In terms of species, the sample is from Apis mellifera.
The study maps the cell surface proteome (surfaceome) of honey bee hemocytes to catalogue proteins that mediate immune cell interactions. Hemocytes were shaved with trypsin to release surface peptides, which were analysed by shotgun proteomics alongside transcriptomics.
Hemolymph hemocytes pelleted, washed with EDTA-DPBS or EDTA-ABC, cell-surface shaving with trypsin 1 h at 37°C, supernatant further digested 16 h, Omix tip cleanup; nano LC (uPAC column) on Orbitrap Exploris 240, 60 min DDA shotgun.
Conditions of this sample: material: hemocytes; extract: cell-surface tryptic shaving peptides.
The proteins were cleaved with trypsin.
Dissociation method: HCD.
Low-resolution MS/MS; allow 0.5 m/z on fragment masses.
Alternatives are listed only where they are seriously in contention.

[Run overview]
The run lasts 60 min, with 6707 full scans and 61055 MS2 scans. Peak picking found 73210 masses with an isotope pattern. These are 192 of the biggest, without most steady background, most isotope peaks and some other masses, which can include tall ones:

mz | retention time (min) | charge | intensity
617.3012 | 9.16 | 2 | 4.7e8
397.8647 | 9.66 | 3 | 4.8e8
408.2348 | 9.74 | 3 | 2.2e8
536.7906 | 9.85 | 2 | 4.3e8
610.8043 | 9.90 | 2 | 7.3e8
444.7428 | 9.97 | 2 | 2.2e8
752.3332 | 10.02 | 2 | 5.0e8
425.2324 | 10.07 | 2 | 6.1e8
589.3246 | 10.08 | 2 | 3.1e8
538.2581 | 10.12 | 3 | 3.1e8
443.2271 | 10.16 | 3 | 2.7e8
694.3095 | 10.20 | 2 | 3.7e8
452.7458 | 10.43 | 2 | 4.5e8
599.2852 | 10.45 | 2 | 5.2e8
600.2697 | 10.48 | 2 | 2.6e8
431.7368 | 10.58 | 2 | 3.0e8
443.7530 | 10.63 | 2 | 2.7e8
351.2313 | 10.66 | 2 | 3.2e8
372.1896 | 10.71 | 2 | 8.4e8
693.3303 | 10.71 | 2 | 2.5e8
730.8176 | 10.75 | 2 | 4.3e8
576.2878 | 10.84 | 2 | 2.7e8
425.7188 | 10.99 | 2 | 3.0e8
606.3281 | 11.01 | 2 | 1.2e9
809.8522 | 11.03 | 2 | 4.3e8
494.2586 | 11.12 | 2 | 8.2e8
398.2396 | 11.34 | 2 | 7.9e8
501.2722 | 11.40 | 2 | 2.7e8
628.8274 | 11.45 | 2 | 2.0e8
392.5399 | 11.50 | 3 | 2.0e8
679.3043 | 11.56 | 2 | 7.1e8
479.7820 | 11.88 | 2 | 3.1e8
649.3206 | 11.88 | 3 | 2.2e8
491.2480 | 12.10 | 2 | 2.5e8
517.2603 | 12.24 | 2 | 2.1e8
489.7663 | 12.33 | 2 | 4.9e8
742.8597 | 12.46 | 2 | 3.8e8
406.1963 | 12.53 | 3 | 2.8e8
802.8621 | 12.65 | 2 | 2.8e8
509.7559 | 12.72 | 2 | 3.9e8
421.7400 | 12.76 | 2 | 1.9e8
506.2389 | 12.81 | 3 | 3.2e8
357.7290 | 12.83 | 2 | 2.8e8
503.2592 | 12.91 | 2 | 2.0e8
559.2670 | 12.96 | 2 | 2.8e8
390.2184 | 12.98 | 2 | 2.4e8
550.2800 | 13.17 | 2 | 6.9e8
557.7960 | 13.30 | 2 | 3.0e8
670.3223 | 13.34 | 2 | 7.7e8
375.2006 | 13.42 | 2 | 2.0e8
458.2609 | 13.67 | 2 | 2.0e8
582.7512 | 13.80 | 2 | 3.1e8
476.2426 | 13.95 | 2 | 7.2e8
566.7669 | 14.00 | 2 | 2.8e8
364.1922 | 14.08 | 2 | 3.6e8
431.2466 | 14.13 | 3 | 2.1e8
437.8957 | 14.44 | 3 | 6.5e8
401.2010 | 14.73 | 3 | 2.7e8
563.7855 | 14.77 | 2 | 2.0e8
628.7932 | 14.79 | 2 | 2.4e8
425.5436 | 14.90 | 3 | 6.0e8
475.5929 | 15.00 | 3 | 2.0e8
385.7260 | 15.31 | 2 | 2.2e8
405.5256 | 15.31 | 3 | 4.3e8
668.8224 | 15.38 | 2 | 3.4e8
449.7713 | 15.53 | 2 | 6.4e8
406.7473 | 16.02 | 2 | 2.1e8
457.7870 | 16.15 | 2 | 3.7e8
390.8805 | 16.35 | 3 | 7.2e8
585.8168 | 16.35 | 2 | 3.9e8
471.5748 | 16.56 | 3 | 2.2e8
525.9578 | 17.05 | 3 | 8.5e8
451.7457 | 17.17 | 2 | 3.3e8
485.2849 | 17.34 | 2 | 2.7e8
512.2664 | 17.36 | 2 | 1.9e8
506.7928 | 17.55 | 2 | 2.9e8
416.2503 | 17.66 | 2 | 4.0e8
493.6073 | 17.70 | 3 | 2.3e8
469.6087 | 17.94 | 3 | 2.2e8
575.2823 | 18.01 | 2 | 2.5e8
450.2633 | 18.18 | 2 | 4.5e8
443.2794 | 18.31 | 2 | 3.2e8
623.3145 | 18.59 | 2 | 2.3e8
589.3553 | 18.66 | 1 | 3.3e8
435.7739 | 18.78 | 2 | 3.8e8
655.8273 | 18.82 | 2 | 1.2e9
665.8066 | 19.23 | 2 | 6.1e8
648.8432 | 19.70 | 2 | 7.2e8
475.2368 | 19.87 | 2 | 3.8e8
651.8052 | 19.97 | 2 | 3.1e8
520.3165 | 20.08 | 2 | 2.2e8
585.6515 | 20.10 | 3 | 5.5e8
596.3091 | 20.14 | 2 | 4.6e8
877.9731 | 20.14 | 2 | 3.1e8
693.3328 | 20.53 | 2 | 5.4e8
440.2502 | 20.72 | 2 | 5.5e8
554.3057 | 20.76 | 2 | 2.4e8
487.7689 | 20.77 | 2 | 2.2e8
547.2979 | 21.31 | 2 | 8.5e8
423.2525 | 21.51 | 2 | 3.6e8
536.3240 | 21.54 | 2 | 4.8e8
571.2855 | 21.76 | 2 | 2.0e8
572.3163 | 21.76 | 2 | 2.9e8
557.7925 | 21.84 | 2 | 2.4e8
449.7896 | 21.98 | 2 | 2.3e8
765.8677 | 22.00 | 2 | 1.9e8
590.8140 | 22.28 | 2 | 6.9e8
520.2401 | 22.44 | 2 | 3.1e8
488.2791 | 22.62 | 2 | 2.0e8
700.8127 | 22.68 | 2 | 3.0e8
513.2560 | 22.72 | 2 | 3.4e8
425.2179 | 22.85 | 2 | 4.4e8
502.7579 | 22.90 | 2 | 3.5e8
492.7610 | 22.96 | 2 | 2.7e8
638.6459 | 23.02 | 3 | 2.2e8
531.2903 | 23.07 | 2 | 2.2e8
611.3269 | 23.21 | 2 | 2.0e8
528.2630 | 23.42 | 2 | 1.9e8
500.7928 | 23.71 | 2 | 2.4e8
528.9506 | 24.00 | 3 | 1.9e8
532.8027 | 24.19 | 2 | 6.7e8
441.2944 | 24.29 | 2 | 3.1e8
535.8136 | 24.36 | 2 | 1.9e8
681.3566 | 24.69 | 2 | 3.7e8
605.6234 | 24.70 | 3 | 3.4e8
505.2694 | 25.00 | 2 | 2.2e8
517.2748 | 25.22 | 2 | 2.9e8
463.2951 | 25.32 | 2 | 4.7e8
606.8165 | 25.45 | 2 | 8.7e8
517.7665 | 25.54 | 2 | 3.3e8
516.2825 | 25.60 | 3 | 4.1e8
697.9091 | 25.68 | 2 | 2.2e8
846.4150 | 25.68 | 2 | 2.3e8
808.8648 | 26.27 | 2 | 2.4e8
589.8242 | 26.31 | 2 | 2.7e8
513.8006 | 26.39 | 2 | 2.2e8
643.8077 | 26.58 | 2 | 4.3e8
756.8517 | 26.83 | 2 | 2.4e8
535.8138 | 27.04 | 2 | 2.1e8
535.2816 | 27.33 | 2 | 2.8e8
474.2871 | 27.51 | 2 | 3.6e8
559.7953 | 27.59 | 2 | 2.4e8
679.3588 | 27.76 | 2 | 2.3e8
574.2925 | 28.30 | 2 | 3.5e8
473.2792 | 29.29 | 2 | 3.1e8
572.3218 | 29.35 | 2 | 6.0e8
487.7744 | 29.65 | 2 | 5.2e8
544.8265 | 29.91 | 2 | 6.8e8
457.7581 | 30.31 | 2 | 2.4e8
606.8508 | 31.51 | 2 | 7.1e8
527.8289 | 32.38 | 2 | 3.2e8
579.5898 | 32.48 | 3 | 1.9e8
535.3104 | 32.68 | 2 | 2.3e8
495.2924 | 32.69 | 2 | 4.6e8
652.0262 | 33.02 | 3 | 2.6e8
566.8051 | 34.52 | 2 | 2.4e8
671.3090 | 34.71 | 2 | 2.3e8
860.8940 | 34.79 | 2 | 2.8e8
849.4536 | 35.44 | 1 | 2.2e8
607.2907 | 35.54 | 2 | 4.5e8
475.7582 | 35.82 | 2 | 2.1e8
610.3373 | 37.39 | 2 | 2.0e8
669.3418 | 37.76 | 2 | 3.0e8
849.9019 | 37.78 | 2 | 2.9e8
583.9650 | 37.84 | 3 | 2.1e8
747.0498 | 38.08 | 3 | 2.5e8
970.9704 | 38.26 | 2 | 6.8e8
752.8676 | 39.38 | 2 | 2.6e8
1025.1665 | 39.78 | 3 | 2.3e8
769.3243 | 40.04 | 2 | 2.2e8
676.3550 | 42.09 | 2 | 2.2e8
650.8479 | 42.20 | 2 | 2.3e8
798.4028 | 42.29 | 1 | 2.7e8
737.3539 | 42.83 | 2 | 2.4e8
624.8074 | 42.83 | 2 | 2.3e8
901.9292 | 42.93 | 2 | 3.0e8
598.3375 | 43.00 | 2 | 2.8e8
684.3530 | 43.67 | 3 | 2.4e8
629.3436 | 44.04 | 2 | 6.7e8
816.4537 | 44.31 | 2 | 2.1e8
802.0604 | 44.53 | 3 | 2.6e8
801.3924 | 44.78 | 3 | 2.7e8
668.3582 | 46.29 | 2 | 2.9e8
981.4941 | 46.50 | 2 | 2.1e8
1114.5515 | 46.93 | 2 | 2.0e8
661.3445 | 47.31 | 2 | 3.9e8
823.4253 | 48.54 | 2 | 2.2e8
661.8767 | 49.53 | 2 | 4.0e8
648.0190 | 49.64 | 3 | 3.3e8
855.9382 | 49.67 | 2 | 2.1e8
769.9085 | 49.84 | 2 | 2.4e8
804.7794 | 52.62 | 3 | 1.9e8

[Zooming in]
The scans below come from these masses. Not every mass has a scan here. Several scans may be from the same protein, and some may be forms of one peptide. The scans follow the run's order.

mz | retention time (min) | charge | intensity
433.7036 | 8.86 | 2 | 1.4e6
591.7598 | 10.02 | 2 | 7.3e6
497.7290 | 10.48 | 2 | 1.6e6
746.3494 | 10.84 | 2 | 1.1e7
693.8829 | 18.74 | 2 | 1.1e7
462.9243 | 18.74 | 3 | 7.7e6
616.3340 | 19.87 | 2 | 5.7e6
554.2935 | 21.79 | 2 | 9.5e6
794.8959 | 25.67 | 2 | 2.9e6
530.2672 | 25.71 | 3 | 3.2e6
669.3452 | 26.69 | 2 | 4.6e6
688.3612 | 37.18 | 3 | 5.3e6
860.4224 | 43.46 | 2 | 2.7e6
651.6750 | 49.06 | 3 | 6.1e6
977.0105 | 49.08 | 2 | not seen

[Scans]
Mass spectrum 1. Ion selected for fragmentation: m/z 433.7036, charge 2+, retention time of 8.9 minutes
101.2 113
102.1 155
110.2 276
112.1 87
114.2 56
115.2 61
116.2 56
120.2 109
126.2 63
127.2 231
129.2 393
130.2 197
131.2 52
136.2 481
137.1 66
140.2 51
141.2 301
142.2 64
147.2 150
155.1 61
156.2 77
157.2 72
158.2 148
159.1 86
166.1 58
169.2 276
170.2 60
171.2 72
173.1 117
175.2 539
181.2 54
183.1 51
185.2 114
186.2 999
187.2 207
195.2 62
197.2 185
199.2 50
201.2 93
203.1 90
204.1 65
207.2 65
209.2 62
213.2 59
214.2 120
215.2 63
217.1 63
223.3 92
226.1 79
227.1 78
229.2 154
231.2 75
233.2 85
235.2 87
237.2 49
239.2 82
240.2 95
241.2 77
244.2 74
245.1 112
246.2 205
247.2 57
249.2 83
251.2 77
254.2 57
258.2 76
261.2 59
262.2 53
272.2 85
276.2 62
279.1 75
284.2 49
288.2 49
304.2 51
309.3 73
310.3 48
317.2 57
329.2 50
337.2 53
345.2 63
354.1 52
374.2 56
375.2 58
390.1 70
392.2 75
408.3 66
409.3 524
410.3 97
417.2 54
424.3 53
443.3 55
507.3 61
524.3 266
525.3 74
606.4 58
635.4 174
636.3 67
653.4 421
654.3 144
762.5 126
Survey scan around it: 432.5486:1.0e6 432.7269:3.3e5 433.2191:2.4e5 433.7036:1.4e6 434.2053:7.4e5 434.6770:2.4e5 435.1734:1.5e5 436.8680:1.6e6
Peak annotations:
186.2: a2+
175.2: y1+
409.3: y3+
136.2: immonium Y
653.4: y5+
524.3: y4+
246.2: y2+
197.2: b2-NH3+
635.4: y5-H2O+
229.2: y2-NH3+
158.2: y1-NH3+
654.3: y5+ isotope
214.2: b2+
410.3: y3+ isotope
392.2: y3-NH3+
525.3: y4+ isotope
507.3: y4-NH3+
Interpretation: NVEDYAR
Confidence: good

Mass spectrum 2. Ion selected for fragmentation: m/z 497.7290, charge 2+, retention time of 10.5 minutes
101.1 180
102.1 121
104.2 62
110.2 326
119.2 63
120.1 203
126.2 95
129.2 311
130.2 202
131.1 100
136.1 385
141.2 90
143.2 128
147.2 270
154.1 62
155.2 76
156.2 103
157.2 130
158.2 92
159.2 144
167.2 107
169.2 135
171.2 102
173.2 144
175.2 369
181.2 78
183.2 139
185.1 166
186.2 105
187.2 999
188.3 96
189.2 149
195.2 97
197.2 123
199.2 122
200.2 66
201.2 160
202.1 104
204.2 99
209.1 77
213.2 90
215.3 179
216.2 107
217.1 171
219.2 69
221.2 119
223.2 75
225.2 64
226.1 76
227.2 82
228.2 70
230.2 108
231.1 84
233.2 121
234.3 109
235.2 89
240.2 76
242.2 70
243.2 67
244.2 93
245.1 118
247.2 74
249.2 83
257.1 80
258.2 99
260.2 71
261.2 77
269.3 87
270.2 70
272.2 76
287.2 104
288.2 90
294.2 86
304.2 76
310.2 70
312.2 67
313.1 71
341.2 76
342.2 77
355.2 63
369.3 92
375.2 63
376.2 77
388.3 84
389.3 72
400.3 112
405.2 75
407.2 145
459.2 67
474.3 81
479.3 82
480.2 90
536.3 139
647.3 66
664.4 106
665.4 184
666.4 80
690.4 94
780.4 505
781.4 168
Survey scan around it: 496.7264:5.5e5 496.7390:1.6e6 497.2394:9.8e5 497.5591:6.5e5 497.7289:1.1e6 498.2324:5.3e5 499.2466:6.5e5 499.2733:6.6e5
Peak annotations:
187.2: a2+
780.4: y6+
175.2: y1+
665.4: y5+
215.3: b2+
781.4: y6+ isotope
536.3: y4+
157.2: y1-H2O+
197.2: b2-H2O+
287.2: y2-NH3+
388.3: y3-NH3+
666.4: y5+ isotope
304.2: y2+
405.2: y3+
312.2: b3-H2O+
459.2: b4+
647.3: y5-H2O+
104.2: immonium M
Interpretation: TLDEMTER
Confidence: good

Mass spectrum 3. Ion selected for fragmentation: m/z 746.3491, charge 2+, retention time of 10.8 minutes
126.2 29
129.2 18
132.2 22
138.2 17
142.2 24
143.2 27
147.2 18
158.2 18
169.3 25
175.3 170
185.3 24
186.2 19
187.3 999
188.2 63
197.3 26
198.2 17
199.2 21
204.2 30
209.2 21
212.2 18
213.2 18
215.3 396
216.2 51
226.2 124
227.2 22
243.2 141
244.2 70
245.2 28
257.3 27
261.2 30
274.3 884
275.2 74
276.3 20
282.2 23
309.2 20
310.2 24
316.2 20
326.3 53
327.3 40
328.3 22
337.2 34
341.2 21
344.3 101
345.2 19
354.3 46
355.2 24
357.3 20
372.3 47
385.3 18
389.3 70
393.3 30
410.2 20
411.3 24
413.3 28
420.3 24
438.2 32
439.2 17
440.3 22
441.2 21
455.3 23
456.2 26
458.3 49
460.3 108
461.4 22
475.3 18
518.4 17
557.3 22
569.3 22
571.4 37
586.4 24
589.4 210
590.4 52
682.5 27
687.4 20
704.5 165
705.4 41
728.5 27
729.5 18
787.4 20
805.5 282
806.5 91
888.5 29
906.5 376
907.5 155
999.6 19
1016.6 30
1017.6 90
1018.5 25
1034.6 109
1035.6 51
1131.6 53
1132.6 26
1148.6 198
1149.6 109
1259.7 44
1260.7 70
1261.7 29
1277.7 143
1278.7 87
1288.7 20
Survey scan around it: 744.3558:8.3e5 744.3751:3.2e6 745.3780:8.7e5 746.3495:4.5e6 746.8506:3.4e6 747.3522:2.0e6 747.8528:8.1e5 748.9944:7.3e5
Peak annotations:
187.3: a2+
274.3: y2+
215.3: b2+
906.5: y8+
805.5: y7+
589.4: y5+
1148.6: y10+
175.3: y1+
704.5: y6+
907.5: y8+ isotope
1277.7: y11+
1149.6: y10+ isotope
1034.6: y9+
460.3: y4+
344.3: b3+
806.5: y7+ isotope
1017.6: y9-NH3+
1278.7: y11+ isotope
389.3: y3+
1260.7: y11-NH3+
1131.6: y10-NH3+
326.3: b3-H2O+
590.4: y5+ isotope
1035.6: y9+ isotope
458.3: b4+
372.3: y3-NH3+
1259.7: y11-H2O+
705.4: y6+ isotope
571.4: y5-H2O+
1016.6: y9-H2O+
888.5: y8-H2O+
1261.7: y11-NH3+ isotope
257.3: y2-NH3+
197.3: b2-H2O+
1132.6: y10-NH3+ isotope
1018.5: y9-NH3+ isotope
586.4: b5+
440.3: b4-H2O+
461.4: y4+ isotope
569.3: b5-NH3+
787.4: y7-H2O+
Interpretation: TLENQTTDEADVR
Confidence: firm

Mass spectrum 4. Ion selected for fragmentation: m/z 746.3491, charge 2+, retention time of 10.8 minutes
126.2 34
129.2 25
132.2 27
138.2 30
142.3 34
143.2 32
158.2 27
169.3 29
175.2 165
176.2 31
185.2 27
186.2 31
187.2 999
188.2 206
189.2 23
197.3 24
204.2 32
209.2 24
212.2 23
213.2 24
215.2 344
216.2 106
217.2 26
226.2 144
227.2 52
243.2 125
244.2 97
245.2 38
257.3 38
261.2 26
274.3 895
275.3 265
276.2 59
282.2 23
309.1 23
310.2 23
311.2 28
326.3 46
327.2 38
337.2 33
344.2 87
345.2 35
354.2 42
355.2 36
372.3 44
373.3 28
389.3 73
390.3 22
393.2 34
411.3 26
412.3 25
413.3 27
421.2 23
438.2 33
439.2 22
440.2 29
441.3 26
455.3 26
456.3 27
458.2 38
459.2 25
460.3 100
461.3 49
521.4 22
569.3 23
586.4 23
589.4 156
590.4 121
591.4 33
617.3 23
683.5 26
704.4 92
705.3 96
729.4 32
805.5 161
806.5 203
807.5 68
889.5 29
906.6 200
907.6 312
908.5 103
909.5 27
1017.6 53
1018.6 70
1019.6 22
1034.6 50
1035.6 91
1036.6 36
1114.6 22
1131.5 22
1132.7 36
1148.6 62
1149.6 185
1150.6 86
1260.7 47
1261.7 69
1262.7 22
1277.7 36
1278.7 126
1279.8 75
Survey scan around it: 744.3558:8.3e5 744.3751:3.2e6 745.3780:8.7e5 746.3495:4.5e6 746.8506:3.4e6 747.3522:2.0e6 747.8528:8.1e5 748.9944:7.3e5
Same precursor as scan 3 and at about the same time. Recurring here: that scan's y4+, y5+, y6+, y7+, y8+, y9+, y10+ and y11+.
Peak annotations:
187.2: a2+
274.3: y2+
215.2: b2+
906.6: y8+
175.2: y1+
805.5: y7+
589.4: y5+
460.3: y4+
704.4: y6+
344.2: b3+
389.3: y3+
1148.6: y10+
1017.6: y9-NH3+
1034.6: y9+
1260.7: y11-NH3+
326.3: b3-H2O+
372.3: y3-NH3+
257.3: y2-NH3+
458.2: b4+
1277.7: y11+
889.5: y8-NH3+
440.2: b4-H2O+
158.2: y1-NH3+
197.3: b2-H2O+
586.4: b5+
569.3: b5-NH3+
390.3: y3+ isotope
1131.5: y10-NH3+
Interpretation: TLENQTTDEADVR
Confidence: firm

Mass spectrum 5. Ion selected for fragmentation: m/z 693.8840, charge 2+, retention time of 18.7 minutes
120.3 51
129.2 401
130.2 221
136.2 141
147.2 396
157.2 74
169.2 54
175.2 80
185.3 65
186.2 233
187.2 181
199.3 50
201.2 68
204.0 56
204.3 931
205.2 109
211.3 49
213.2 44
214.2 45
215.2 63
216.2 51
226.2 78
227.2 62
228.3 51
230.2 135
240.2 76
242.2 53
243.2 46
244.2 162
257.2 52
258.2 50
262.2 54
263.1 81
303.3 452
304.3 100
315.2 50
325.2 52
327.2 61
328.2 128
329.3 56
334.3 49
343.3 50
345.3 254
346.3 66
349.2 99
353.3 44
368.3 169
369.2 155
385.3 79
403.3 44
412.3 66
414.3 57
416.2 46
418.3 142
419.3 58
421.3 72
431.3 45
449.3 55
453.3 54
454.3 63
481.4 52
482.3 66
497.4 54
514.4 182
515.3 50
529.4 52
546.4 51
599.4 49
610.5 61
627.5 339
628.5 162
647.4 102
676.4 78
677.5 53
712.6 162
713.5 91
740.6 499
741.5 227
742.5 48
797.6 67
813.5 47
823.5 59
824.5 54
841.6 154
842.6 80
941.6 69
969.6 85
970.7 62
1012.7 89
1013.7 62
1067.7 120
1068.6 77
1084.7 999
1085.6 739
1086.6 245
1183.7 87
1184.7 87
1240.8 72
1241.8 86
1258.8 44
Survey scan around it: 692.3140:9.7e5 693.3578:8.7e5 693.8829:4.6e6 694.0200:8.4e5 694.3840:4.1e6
Peak annotations:
1084.7: b9+
204.3: y2+
1085.6: b9+ isotope
740.6: b6+
303.3: y3+
129.2: a1+ or y1-H2O+
147.2: y1+
627.5: b5+
186.2: y2-H2O+
741.5: b6+ isotope
514.4: b4+
368.3: b3-NH3+
628.5: b5+ isotope
712.6: a6+
841.6: b7+
418.3: y4+
1067.7: b9-NH3+
647.4: y6+
1183.7: b10+
969.6: b8+
842.6: b7+ isotope
385.3: b3+
1068.6: b9-NH3+ isotope
1240.8: b11+
941.6: a8+
970.7: b8+ isotope
610.5: b5-NH3+
823.5: b7-H2O+
497.4: b4-NH3+
529.4: y5-NH3+
546.4: y5+
515.3: b4+ isotope
599.4: a5+
Interpretation: RVEELITQDVGK
Confidence: firm

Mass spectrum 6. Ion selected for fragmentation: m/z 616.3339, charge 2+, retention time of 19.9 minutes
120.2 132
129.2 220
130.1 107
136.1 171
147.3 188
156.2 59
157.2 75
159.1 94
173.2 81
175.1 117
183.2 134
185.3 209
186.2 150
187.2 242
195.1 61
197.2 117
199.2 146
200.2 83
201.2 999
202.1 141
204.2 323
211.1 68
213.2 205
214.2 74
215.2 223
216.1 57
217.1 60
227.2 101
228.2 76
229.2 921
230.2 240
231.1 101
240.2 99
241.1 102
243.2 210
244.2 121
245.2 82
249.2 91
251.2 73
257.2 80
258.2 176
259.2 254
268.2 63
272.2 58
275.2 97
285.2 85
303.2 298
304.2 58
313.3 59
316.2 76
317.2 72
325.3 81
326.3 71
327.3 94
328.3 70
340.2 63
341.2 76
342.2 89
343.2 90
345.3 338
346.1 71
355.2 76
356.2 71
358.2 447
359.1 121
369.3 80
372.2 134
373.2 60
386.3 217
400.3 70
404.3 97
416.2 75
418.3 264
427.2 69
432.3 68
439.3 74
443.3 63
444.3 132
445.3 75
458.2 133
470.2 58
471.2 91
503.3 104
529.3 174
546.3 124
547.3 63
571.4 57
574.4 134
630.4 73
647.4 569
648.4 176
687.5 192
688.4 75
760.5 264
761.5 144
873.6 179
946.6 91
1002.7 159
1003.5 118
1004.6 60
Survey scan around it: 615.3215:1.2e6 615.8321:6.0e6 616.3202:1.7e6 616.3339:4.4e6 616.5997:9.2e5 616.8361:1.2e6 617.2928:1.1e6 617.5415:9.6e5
Peak annotations:
201.2: a2+
229.2: b2+
647.4: y6+
358.2: b3+
204.2: y2+
303.2: y3+
418.3: y4+
760.5: y7+
187.2: y2-NH3+
129.2: y1-H2O+
147.3: y1+
873.6: y8+
648.4: y6+ isotope
529.3: y5-NH3+
1002.7: y9+
761.5: y7+ isotope
546.3: y5+
359.1: b3+ isotope
1003.5: y9+ isotope
471.2: b4+
285.2: y3-H2O+
630.4: y6-NH3+
400.3: y4-H2O+
211.1: b2-H2O+
443.3: a4+
340.2: b3-H2O+
Interpretation: VEELITQDVGK with an M+1 precursor
Confidence: firm

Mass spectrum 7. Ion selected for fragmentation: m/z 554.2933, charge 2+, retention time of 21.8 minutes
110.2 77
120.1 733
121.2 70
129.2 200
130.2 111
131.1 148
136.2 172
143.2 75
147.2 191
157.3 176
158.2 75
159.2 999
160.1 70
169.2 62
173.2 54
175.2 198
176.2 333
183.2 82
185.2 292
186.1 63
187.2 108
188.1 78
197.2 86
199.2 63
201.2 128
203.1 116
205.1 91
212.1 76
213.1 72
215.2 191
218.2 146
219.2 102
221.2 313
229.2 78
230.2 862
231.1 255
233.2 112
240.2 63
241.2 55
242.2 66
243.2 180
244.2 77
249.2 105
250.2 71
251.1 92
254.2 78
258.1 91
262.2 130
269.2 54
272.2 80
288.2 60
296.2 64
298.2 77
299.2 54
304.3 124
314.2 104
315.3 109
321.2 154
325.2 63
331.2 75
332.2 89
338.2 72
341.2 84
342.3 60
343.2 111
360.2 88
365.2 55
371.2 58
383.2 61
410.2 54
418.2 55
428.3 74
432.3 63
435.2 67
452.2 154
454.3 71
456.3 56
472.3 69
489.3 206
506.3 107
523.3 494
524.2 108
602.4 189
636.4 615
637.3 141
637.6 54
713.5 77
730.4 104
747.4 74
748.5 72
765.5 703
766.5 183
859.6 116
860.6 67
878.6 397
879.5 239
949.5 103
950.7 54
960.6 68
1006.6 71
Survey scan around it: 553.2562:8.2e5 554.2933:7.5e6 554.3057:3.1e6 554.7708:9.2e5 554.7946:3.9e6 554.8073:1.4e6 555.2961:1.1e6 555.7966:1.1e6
Peak annotations:
159.2: b2+
230.2: b3+
765.5: y6+
636.4: y5+
523.3: y4+
878.6: y7+
879.5: y7+ isotope
175.2: y1+
766.5: y6+ isotope
157.3: y1-H2O+
136.2: immonium Y
321.2: y2-NH3+
452.2: y3+
131.1: a2+
637.3: y5+ isotope
343.2: b4+
315.3: a4+
524.2: y4+ isotope
506.3: y4-NH3+
949.5: y8+
212.1: b3-H2O+
747.4: y6-H2O+
338.2: y2+
1006.6: y9+
454.3: b5-H2O+
472.3: b5+
435.2: y3-NH3+
325.2: b4-H2O+
383.2: y6++
950.7: y8+ isotope
Interpretation: TGALEIANYR
Confidence: firm

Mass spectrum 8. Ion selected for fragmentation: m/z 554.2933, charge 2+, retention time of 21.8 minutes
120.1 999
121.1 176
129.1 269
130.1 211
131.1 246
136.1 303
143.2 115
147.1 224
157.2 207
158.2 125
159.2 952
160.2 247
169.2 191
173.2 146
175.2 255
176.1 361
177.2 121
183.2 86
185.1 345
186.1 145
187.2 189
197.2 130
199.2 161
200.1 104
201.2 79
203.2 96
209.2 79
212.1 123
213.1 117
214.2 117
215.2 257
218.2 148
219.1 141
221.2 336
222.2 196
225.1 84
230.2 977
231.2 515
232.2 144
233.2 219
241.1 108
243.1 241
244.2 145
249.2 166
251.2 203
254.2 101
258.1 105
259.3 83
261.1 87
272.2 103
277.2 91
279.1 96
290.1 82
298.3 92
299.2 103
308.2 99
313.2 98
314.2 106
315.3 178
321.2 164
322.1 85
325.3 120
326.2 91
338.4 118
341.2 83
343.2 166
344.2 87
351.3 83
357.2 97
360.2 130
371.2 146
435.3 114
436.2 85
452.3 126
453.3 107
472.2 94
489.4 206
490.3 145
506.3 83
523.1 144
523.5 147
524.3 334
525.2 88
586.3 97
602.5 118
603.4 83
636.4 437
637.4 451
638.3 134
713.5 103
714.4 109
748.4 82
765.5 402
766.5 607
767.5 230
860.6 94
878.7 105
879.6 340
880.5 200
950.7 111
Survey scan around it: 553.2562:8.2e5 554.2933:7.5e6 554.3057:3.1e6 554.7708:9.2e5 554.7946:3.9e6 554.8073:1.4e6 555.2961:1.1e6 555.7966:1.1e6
The same precursor as scan 7 and at about the same time. Recurring here: scan 7's b5+, y1+, y2+, y3+, y4+, y5+, y6+ and y7+.
Peak annotations:
230.2: b3+
159.2: b2+
636.4: y5+
765.5: y6+
136.1: immonium Y
175.2: y1+
131.1: a2+
157.2: y1-H2O+
315.3: a4+
343.2: b4+
321.2: y2-NH3+
523.5: y4+
452.3: y3+
212.1: b3-H2O+
325.3: b4-H2O+
338.4: y2+
435.3: y3-NH3+
878.7: y7+
472.2: b5+
506.3: y4-NH3+
748.4: y6-NH3+
Interpretation: TGALEIANYR
Confidence: firm

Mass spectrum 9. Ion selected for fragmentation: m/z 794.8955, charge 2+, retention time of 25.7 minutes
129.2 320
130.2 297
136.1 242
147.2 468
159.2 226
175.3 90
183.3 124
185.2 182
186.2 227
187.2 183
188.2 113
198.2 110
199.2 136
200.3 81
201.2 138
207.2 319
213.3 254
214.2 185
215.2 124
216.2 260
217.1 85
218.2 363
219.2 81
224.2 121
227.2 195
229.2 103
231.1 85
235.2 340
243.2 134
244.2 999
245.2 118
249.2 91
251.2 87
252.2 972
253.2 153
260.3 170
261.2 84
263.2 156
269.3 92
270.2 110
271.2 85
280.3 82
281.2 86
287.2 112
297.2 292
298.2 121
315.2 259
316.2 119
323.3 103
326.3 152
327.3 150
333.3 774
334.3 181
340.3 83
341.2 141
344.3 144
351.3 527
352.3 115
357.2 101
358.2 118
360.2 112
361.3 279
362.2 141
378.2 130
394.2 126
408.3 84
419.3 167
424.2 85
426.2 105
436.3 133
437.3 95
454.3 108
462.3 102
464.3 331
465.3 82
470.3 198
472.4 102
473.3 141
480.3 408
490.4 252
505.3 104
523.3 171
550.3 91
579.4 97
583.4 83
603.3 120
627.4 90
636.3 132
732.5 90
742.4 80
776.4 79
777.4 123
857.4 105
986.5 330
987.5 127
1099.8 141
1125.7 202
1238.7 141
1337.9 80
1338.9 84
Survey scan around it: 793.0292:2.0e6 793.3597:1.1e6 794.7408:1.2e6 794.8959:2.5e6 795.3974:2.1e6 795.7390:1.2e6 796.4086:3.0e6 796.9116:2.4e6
Peak annotations:
252.2: b2+
333.3: b3-H2O+
351.3: b3+
147.2: y1+
235.2: b2-NH3+
464.3: b4+
986.5: b8+
129.2: y1-H2O+
361.3: y3+
490.4: y4+
136.1: immonium Y
1125.7: y9+
260.3: y2+
344.3: y3-NH3+
1238.7: y10+
243.2: y2-NH3+
436.3: a4+
987.5: b8+ isotope
224.2: a2+
603.3: y5+
352.3: b3+ isotope
857.4: b7+
323.3: a3+
472.4: y4-H2O+
627.4: b5+
732.5: y6+
1338.9: y11+ isotope
465.3: b4+ isotope
742.4: b6+
1337.9: y11+
Interpretation: HNVIYDDEIETIK
Confidence: firm

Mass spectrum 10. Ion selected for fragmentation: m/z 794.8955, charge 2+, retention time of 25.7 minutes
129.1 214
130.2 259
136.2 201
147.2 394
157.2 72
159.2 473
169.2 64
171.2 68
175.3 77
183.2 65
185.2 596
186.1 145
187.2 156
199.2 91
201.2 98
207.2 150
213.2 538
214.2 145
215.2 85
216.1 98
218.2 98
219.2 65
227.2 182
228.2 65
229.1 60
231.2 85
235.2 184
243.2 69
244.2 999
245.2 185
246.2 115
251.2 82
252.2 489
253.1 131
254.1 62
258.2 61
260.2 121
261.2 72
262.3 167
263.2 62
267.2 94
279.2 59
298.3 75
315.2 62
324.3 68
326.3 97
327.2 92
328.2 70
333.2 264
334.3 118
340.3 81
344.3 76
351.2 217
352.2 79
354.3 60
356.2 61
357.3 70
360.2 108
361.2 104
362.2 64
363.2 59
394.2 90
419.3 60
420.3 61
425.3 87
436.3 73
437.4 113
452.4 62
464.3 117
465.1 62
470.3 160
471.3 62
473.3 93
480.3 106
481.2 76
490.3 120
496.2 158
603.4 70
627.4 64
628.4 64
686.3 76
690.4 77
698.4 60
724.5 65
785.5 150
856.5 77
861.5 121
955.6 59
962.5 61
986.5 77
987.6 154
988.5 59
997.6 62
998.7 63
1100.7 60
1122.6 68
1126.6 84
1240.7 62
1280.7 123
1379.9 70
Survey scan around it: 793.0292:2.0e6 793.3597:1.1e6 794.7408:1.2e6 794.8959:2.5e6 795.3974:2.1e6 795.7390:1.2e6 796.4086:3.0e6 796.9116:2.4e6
Same precursor as scan 9 and at about the same time. The peaks in common include that scan's b3+, b4+, b5+, b8+, y1+, y2+, y4+ and y5+.
Peak annotations:
252.2: b2+
147.2: y1+
333.2: b3-H2O+
130.2: y1-NH3+
351.2: b3+
129.1: y1-H2O+
136.2: immonium Y
235.2: b2-NH3+
260.2: y2+
490.3: y4+
464.3: b4+
986.5: b8+
344.3: y3-NH3+
436.3: a4+
603.4: y5+
243.2: y2-NH3+
724.5: b6-H2O+
627.4: b5+
962.5: y8+
Interpretation: HNVIYDDEIETIK
Confidence: firm

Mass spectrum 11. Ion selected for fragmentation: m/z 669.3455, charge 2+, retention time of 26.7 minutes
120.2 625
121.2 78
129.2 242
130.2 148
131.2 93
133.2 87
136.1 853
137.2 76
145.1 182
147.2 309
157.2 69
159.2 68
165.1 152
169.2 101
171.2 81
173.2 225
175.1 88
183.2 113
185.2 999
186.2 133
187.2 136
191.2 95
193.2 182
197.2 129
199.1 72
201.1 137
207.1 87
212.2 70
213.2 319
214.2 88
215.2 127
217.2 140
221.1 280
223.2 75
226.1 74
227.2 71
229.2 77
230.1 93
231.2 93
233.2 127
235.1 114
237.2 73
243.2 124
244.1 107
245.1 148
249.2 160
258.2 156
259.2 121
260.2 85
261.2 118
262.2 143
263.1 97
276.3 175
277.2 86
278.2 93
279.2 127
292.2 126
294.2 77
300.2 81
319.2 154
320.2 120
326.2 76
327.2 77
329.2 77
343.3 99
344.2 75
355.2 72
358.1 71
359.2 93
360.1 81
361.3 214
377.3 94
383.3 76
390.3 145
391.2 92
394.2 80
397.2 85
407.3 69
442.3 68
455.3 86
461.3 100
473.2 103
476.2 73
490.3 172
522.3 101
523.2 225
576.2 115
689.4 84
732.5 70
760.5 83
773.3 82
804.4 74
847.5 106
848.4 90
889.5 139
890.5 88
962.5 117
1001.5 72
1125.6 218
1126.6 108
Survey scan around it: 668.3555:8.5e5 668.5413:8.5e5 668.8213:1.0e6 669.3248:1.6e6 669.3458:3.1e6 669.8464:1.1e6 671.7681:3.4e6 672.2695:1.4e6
Against scan 9, the neutral mass is about 251.10 Da lighter. Shared peaks include that scan's y1+, y3+, y4+, y6+ and y9+. Moved by the same mass: that scan's b4+ to 213.2 (b2+ here).
Peak annotations:
185.2: a2+
136.1: immonium Y
213.2: b2+
147.2: y1+
129.2: y1-H2O+
1125.6: y9+
361.3: y3+
490.3: y4+
962.5: y8+
1126.6: y9+ isotope
847.5: y7+
343.3: y3-H2O+
732.5: y6+
Interpretation: VIYDDEIETIK
Confidence: firm

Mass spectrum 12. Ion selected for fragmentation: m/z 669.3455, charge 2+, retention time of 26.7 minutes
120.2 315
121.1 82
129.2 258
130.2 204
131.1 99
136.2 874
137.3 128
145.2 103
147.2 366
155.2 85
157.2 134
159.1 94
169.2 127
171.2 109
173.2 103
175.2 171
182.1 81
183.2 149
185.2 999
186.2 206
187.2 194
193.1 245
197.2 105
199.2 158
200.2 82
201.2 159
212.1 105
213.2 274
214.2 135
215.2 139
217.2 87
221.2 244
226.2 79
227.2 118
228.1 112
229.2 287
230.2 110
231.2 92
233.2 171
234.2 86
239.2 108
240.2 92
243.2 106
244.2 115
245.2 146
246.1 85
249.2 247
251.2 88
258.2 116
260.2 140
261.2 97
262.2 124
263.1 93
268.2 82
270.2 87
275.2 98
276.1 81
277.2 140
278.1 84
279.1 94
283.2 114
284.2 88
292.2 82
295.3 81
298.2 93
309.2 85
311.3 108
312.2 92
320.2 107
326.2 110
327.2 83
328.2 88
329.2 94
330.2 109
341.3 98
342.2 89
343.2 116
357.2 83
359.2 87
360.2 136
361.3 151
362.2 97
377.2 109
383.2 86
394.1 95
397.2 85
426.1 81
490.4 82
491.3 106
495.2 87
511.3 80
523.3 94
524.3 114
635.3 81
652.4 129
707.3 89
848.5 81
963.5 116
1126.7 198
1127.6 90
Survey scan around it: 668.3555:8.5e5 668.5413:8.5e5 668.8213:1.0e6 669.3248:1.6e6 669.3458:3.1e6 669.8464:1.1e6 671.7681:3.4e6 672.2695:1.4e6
Same precursor as scan 11 and at about the same time. Recurring here: that scan's b2+, y1+, y3+ and y4+.
Peak annotations:
185.2: a2+
136.2: immonium Y
147.2: y1+
213.2: b2+
361.3: y3+
260.2: y2+
491.3: b4+
490.4: y4+
848.5: b7+
Interpretation: VIYDDEIETIK
Confidence: fair

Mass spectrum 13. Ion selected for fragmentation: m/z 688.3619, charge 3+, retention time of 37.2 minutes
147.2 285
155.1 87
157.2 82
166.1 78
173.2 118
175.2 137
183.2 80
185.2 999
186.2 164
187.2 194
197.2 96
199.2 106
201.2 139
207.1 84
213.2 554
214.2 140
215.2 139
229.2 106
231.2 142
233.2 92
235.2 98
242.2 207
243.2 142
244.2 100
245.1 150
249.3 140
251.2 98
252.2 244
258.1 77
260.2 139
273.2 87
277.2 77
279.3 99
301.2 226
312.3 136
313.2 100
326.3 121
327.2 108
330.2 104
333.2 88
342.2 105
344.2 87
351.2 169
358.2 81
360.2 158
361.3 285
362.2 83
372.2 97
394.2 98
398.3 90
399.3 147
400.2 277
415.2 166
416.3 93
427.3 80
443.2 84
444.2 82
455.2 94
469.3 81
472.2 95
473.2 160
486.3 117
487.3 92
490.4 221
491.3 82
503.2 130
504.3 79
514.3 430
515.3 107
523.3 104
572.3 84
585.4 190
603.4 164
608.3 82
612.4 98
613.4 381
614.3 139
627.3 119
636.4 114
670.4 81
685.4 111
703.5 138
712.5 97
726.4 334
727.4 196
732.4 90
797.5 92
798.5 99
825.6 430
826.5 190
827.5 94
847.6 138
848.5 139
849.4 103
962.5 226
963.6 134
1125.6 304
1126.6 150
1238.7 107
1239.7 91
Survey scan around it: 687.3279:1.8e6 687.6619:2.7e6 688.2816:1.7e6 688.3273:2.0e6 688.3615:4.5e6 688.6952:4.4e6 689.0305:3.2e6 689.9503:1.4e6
Compared with scan 9, this peptide measures about 474.29 Da heavier. Recurring here: scan 9's y1+, y2+, y3+, y4+, y5+, y6+, y9+ and y10+. Moved by the same mass: that scan's b3+ to 825.6 (b7+ here).
Peak annotations:
185.2: a2+
213.2: b2+
825.6: b7+
726.4: b6+ or y12++
1125.6: y9+
147.2: y1+
361.3: y3+
962.5: y8+
490.4: y4+
242.2: y2-H2O+
585.4: y5-H2O+
826.5: b7+ isotope
603.4: y5+
1126.6: y9+ isotope
260.2: y2+
847.6: y7+
312.3: b3+
963.6: y8+ isotope
1238.7: y10+
612.4: b5+
797.5: a7+
1239.7: y10+ isotope
732.4: y6+
362.2: y3+ isotope
491.3: y4+ isotope
Interpretation: IVVYHNVIYDDEIETIK
Confidence: firm

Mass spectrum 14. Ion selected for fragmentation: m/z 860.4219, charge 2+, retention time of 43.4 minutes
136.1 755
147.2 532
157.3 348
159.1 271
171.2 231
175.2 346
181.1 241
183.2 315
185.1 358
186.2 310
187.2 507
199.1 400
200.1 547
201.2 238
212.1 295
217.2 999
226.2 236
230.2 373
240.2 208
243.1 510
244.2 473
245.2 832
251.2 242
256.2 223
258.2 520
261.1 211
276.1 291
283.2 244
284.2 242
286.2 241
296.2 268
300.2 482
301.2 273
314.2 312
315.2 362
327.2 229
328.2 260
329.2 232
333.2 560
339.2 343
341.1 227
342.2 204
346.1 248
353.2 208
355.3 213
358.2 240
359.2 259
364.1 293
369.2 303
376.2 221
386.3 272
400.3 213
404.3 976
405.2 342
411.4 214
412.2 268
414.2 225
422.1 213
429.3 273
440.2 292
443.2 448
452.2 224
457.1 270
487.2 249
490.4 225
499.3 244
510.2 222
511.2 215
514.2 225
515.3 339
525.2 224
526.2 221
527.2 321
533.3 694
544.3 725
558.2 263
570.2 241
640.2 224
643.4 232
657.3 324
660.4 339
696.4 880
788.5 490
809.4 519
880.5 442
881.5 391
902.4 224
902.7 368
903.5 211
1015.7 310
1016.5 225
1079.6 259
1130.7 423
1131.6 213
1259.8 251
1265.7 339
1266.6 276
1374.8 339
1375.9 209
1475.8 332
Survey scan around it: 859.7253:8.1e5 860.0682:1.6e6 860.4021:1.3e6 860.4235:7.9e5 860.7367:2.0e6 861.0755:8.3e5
Peak annotations:
217.2: a2+
245.2: b2+
788.5: y8+
443.2: b4-H2O+
1130.7: y11+
902.7: y9+
157.3: y1-H2O+
175.2: y1+
660.4: y6+
1374.8: y13+
1475.8: y14+
1015.7: y10+
328.2: b3-H2O+
1259.8: y12+
346.1: b3+
643.4: y6-NH3+
1016.5: y10+ isotope
490.4: y4+
1375.9: y13+ isotope
Interpretation: FPTDEDLNGAAVALMR
Confidence: firm

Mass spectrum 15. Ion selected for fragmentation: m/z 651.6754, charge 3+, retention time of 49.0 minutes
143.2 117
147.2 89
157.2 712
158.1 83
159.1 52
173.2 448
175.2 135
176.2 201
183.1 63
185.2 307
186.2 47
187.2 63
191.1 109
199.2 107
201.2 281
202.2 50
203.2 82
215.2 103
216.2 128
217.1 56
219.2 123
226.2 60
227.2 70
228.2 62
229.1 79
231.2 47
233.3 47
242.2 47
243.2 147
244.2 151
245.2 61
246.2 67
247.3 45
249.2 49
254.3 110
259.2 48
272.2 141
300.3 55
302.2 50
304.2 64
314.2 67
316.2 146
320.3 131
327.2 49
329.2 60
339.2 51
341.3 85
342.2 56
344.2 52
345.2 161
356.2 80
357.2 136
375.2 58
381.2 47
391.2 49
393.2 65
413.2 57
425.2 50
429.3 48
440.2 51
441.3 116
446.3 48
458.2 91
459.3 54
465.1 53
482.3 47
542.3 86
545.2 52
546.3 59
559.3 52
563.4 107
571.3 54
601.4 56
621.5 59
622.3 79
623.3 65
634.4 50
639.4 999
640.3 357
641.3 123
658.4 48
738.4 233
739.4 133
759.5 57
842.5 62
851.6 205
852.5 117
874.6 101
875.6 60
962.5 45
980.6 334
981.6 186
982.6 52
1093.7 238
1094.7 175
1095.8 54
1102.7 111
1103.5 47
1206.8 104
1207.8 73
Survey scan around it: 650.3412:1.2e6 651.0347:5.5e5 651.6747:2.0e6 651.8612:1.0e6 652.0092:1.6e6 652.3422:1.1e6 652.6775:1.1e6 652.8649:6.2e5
Peak annotations:
639.4: y5+
157.2: a2+ or y1-H2O+
640.3: y5+ isotope
980.6: y8+
185.2: b2+
1093.7: y9+
738.4: y6+
851.6: y7+
981.6: y8+ isotope
1094.7: y9+ isotope
244.2: a3+
272.2: b3+
175.2: y1+
739.4: y6+ isotope
320.3: y5++
852.5: y7+ isotope
441.3: y3+
1102.7: b10+
254.3: b3-H2O+
1206.8: y10+
542.3: y4+
1207.8: y10+ isotope
304.2: y2+
842.5: b8-H2O+
621.5: y5-H2O+
601.4: b6-NH3+
Interpretation: ALSMTNELLELVPTHER
Confidence: firm

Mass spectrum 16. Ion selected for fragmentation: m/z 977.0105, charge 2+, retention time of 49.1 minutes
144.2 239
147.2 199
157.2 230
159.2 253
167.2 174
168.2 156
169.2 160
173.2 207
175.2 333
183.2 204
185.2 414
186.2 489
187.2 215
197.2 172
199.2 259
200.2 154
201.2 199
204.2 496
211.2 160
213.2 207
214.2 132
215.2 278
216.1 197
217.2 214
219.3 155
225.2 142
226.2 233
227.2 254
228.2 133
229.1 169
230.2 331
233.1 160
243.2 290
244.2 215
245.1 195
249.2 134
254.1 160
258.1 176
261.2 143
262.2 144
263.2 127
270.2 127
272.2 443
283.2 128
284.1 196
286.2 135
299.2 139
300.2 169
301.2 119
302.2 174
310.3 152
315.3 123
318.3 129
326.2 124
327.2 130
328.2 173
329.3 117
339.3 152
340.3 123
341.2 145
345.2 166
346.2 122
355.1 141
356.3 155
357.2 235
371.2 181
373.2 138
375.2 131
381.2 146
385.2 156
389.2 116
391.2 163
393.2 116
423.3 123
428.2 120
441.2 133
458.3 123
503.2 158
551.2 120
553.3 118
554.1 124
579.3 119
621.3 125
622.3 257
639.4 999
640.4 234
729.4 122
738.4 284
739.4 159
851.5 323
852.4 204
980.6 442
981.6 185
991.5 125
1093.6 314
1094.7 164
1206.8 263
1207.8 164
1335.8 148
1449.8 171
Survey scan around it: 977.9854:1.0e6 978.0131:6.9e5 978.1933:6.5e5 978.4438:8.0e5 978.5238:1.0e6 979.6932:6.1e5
Same neutral mass as scan 15, in a different charge state and at about the same time. Shared peaks include that scan's y1+, y3+, y5+, y6+, y7+, y8+, y9+ and y10+.
Peak annotations:
639.4: y5+
272.2: b3+
980.6: y8+
185.2: b2+
175.2: y1+
851.5: y7+
1093.6: y9+
738.4: y6+
1206.8: y10+
622.3: y5-NH3+
640.4: y5+ isotope
157.2: a2+ or y1-H2O+
852.4: y7+ isotope
981.6: y8+ isotope
167.2: b2-H2O+
1449.8: y12+
1094.7: y9+ isotope
1207.8: y10+ isotope
254.1: b3-H2O+
739.4: y6+ isotope
385.2: b4-H2O+
1335.8: y11+
286.2: y2-H2O+
441.2: y3+
375.2: a4+
621.3: y5-H2O+
423.3: y3-H2O+
729.4: b7-H2O+
Interpretation: ALSMTNELLELVPTHER
Confidence: firm

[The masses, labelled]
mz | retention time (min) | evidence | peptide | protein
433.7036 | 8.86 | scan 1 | NVEDYAR | procollagen-proline 4-dioxygenase (A0A7M7M0K9)
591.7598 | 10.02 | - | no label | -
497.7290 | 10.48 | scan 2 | TLDEMTER | procollagen-proline 4-dioxygenase (A0A7M7M0K9)
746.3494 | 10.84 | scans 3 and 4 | TLENQTTDEADVR | procollagen-proline 4-dioxygenase (A0A7M7M0K9)
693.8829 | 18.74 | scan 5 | RVEELITQDVGK | procollagen-proline 4-dioxygenase (A0A7M7M0K9)
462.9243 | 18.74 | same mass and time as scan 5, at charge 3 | RVEELITQDVGK | procollagen-proline 4-dioxygenase (A0A7M7M0K9)
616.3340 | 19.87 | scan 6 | VEELITQDVGK with an M+1 precursor | procollagen-proline 4-dioxygenase (A0A7M7M0K9)
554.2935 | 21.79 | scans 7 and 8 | TGALEIANYR | procollagen-proline 4-dioxygenase (A0A7M7M0K9)
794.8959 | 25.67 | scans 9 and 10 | HNVIYDDEIETIK | procollagen-proline 4-dioxygenase (A0A7M7M0K9)
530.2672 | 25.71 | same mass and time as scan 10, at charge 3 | HNVIYDDEIETIK | procollagen-proline 4-dioxygenase (A0A7M7M0K9)
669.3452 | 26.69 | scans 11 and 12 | VIYDDEIETIK | procollagen-proline 4-dioxygenase (A0A7M7M0K9)
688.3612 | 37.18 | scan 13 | IVVYHNVIYDDEIETIK | procollagen-proline 4-dioxygenase (A0A7M7M0K9)
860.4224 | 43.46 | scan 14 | FPTDEDLNGAAVALMR | procollagen-proline 4-dioxygenase (A0A7M7M0K9)
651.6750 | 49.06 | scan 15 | ALSMTNELLELVPTHER | procollagen-proline 4-dioxygenase (A0A7M7M0K9)
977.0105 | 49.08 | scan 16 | ALSMTNELLELVPTHER | procollagen-proline 4-dioxygenase (A0A7M7M0K9)

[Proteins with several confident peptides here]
- Scans 1, 2, 3, 4, 5, 6, 7, 8, 9, 10, 11, 13, 14, 15 and 16: 11 peptides of procollagen-proline 4-dioxygenase (LOC408862, A0A7M7M0K9). These scans cover residues 173-179, 211-222, 237-252, 341-357, 404-411, 460-476, 493-502 and 652-664 of its 665 residues. Scan 12 may belong here too.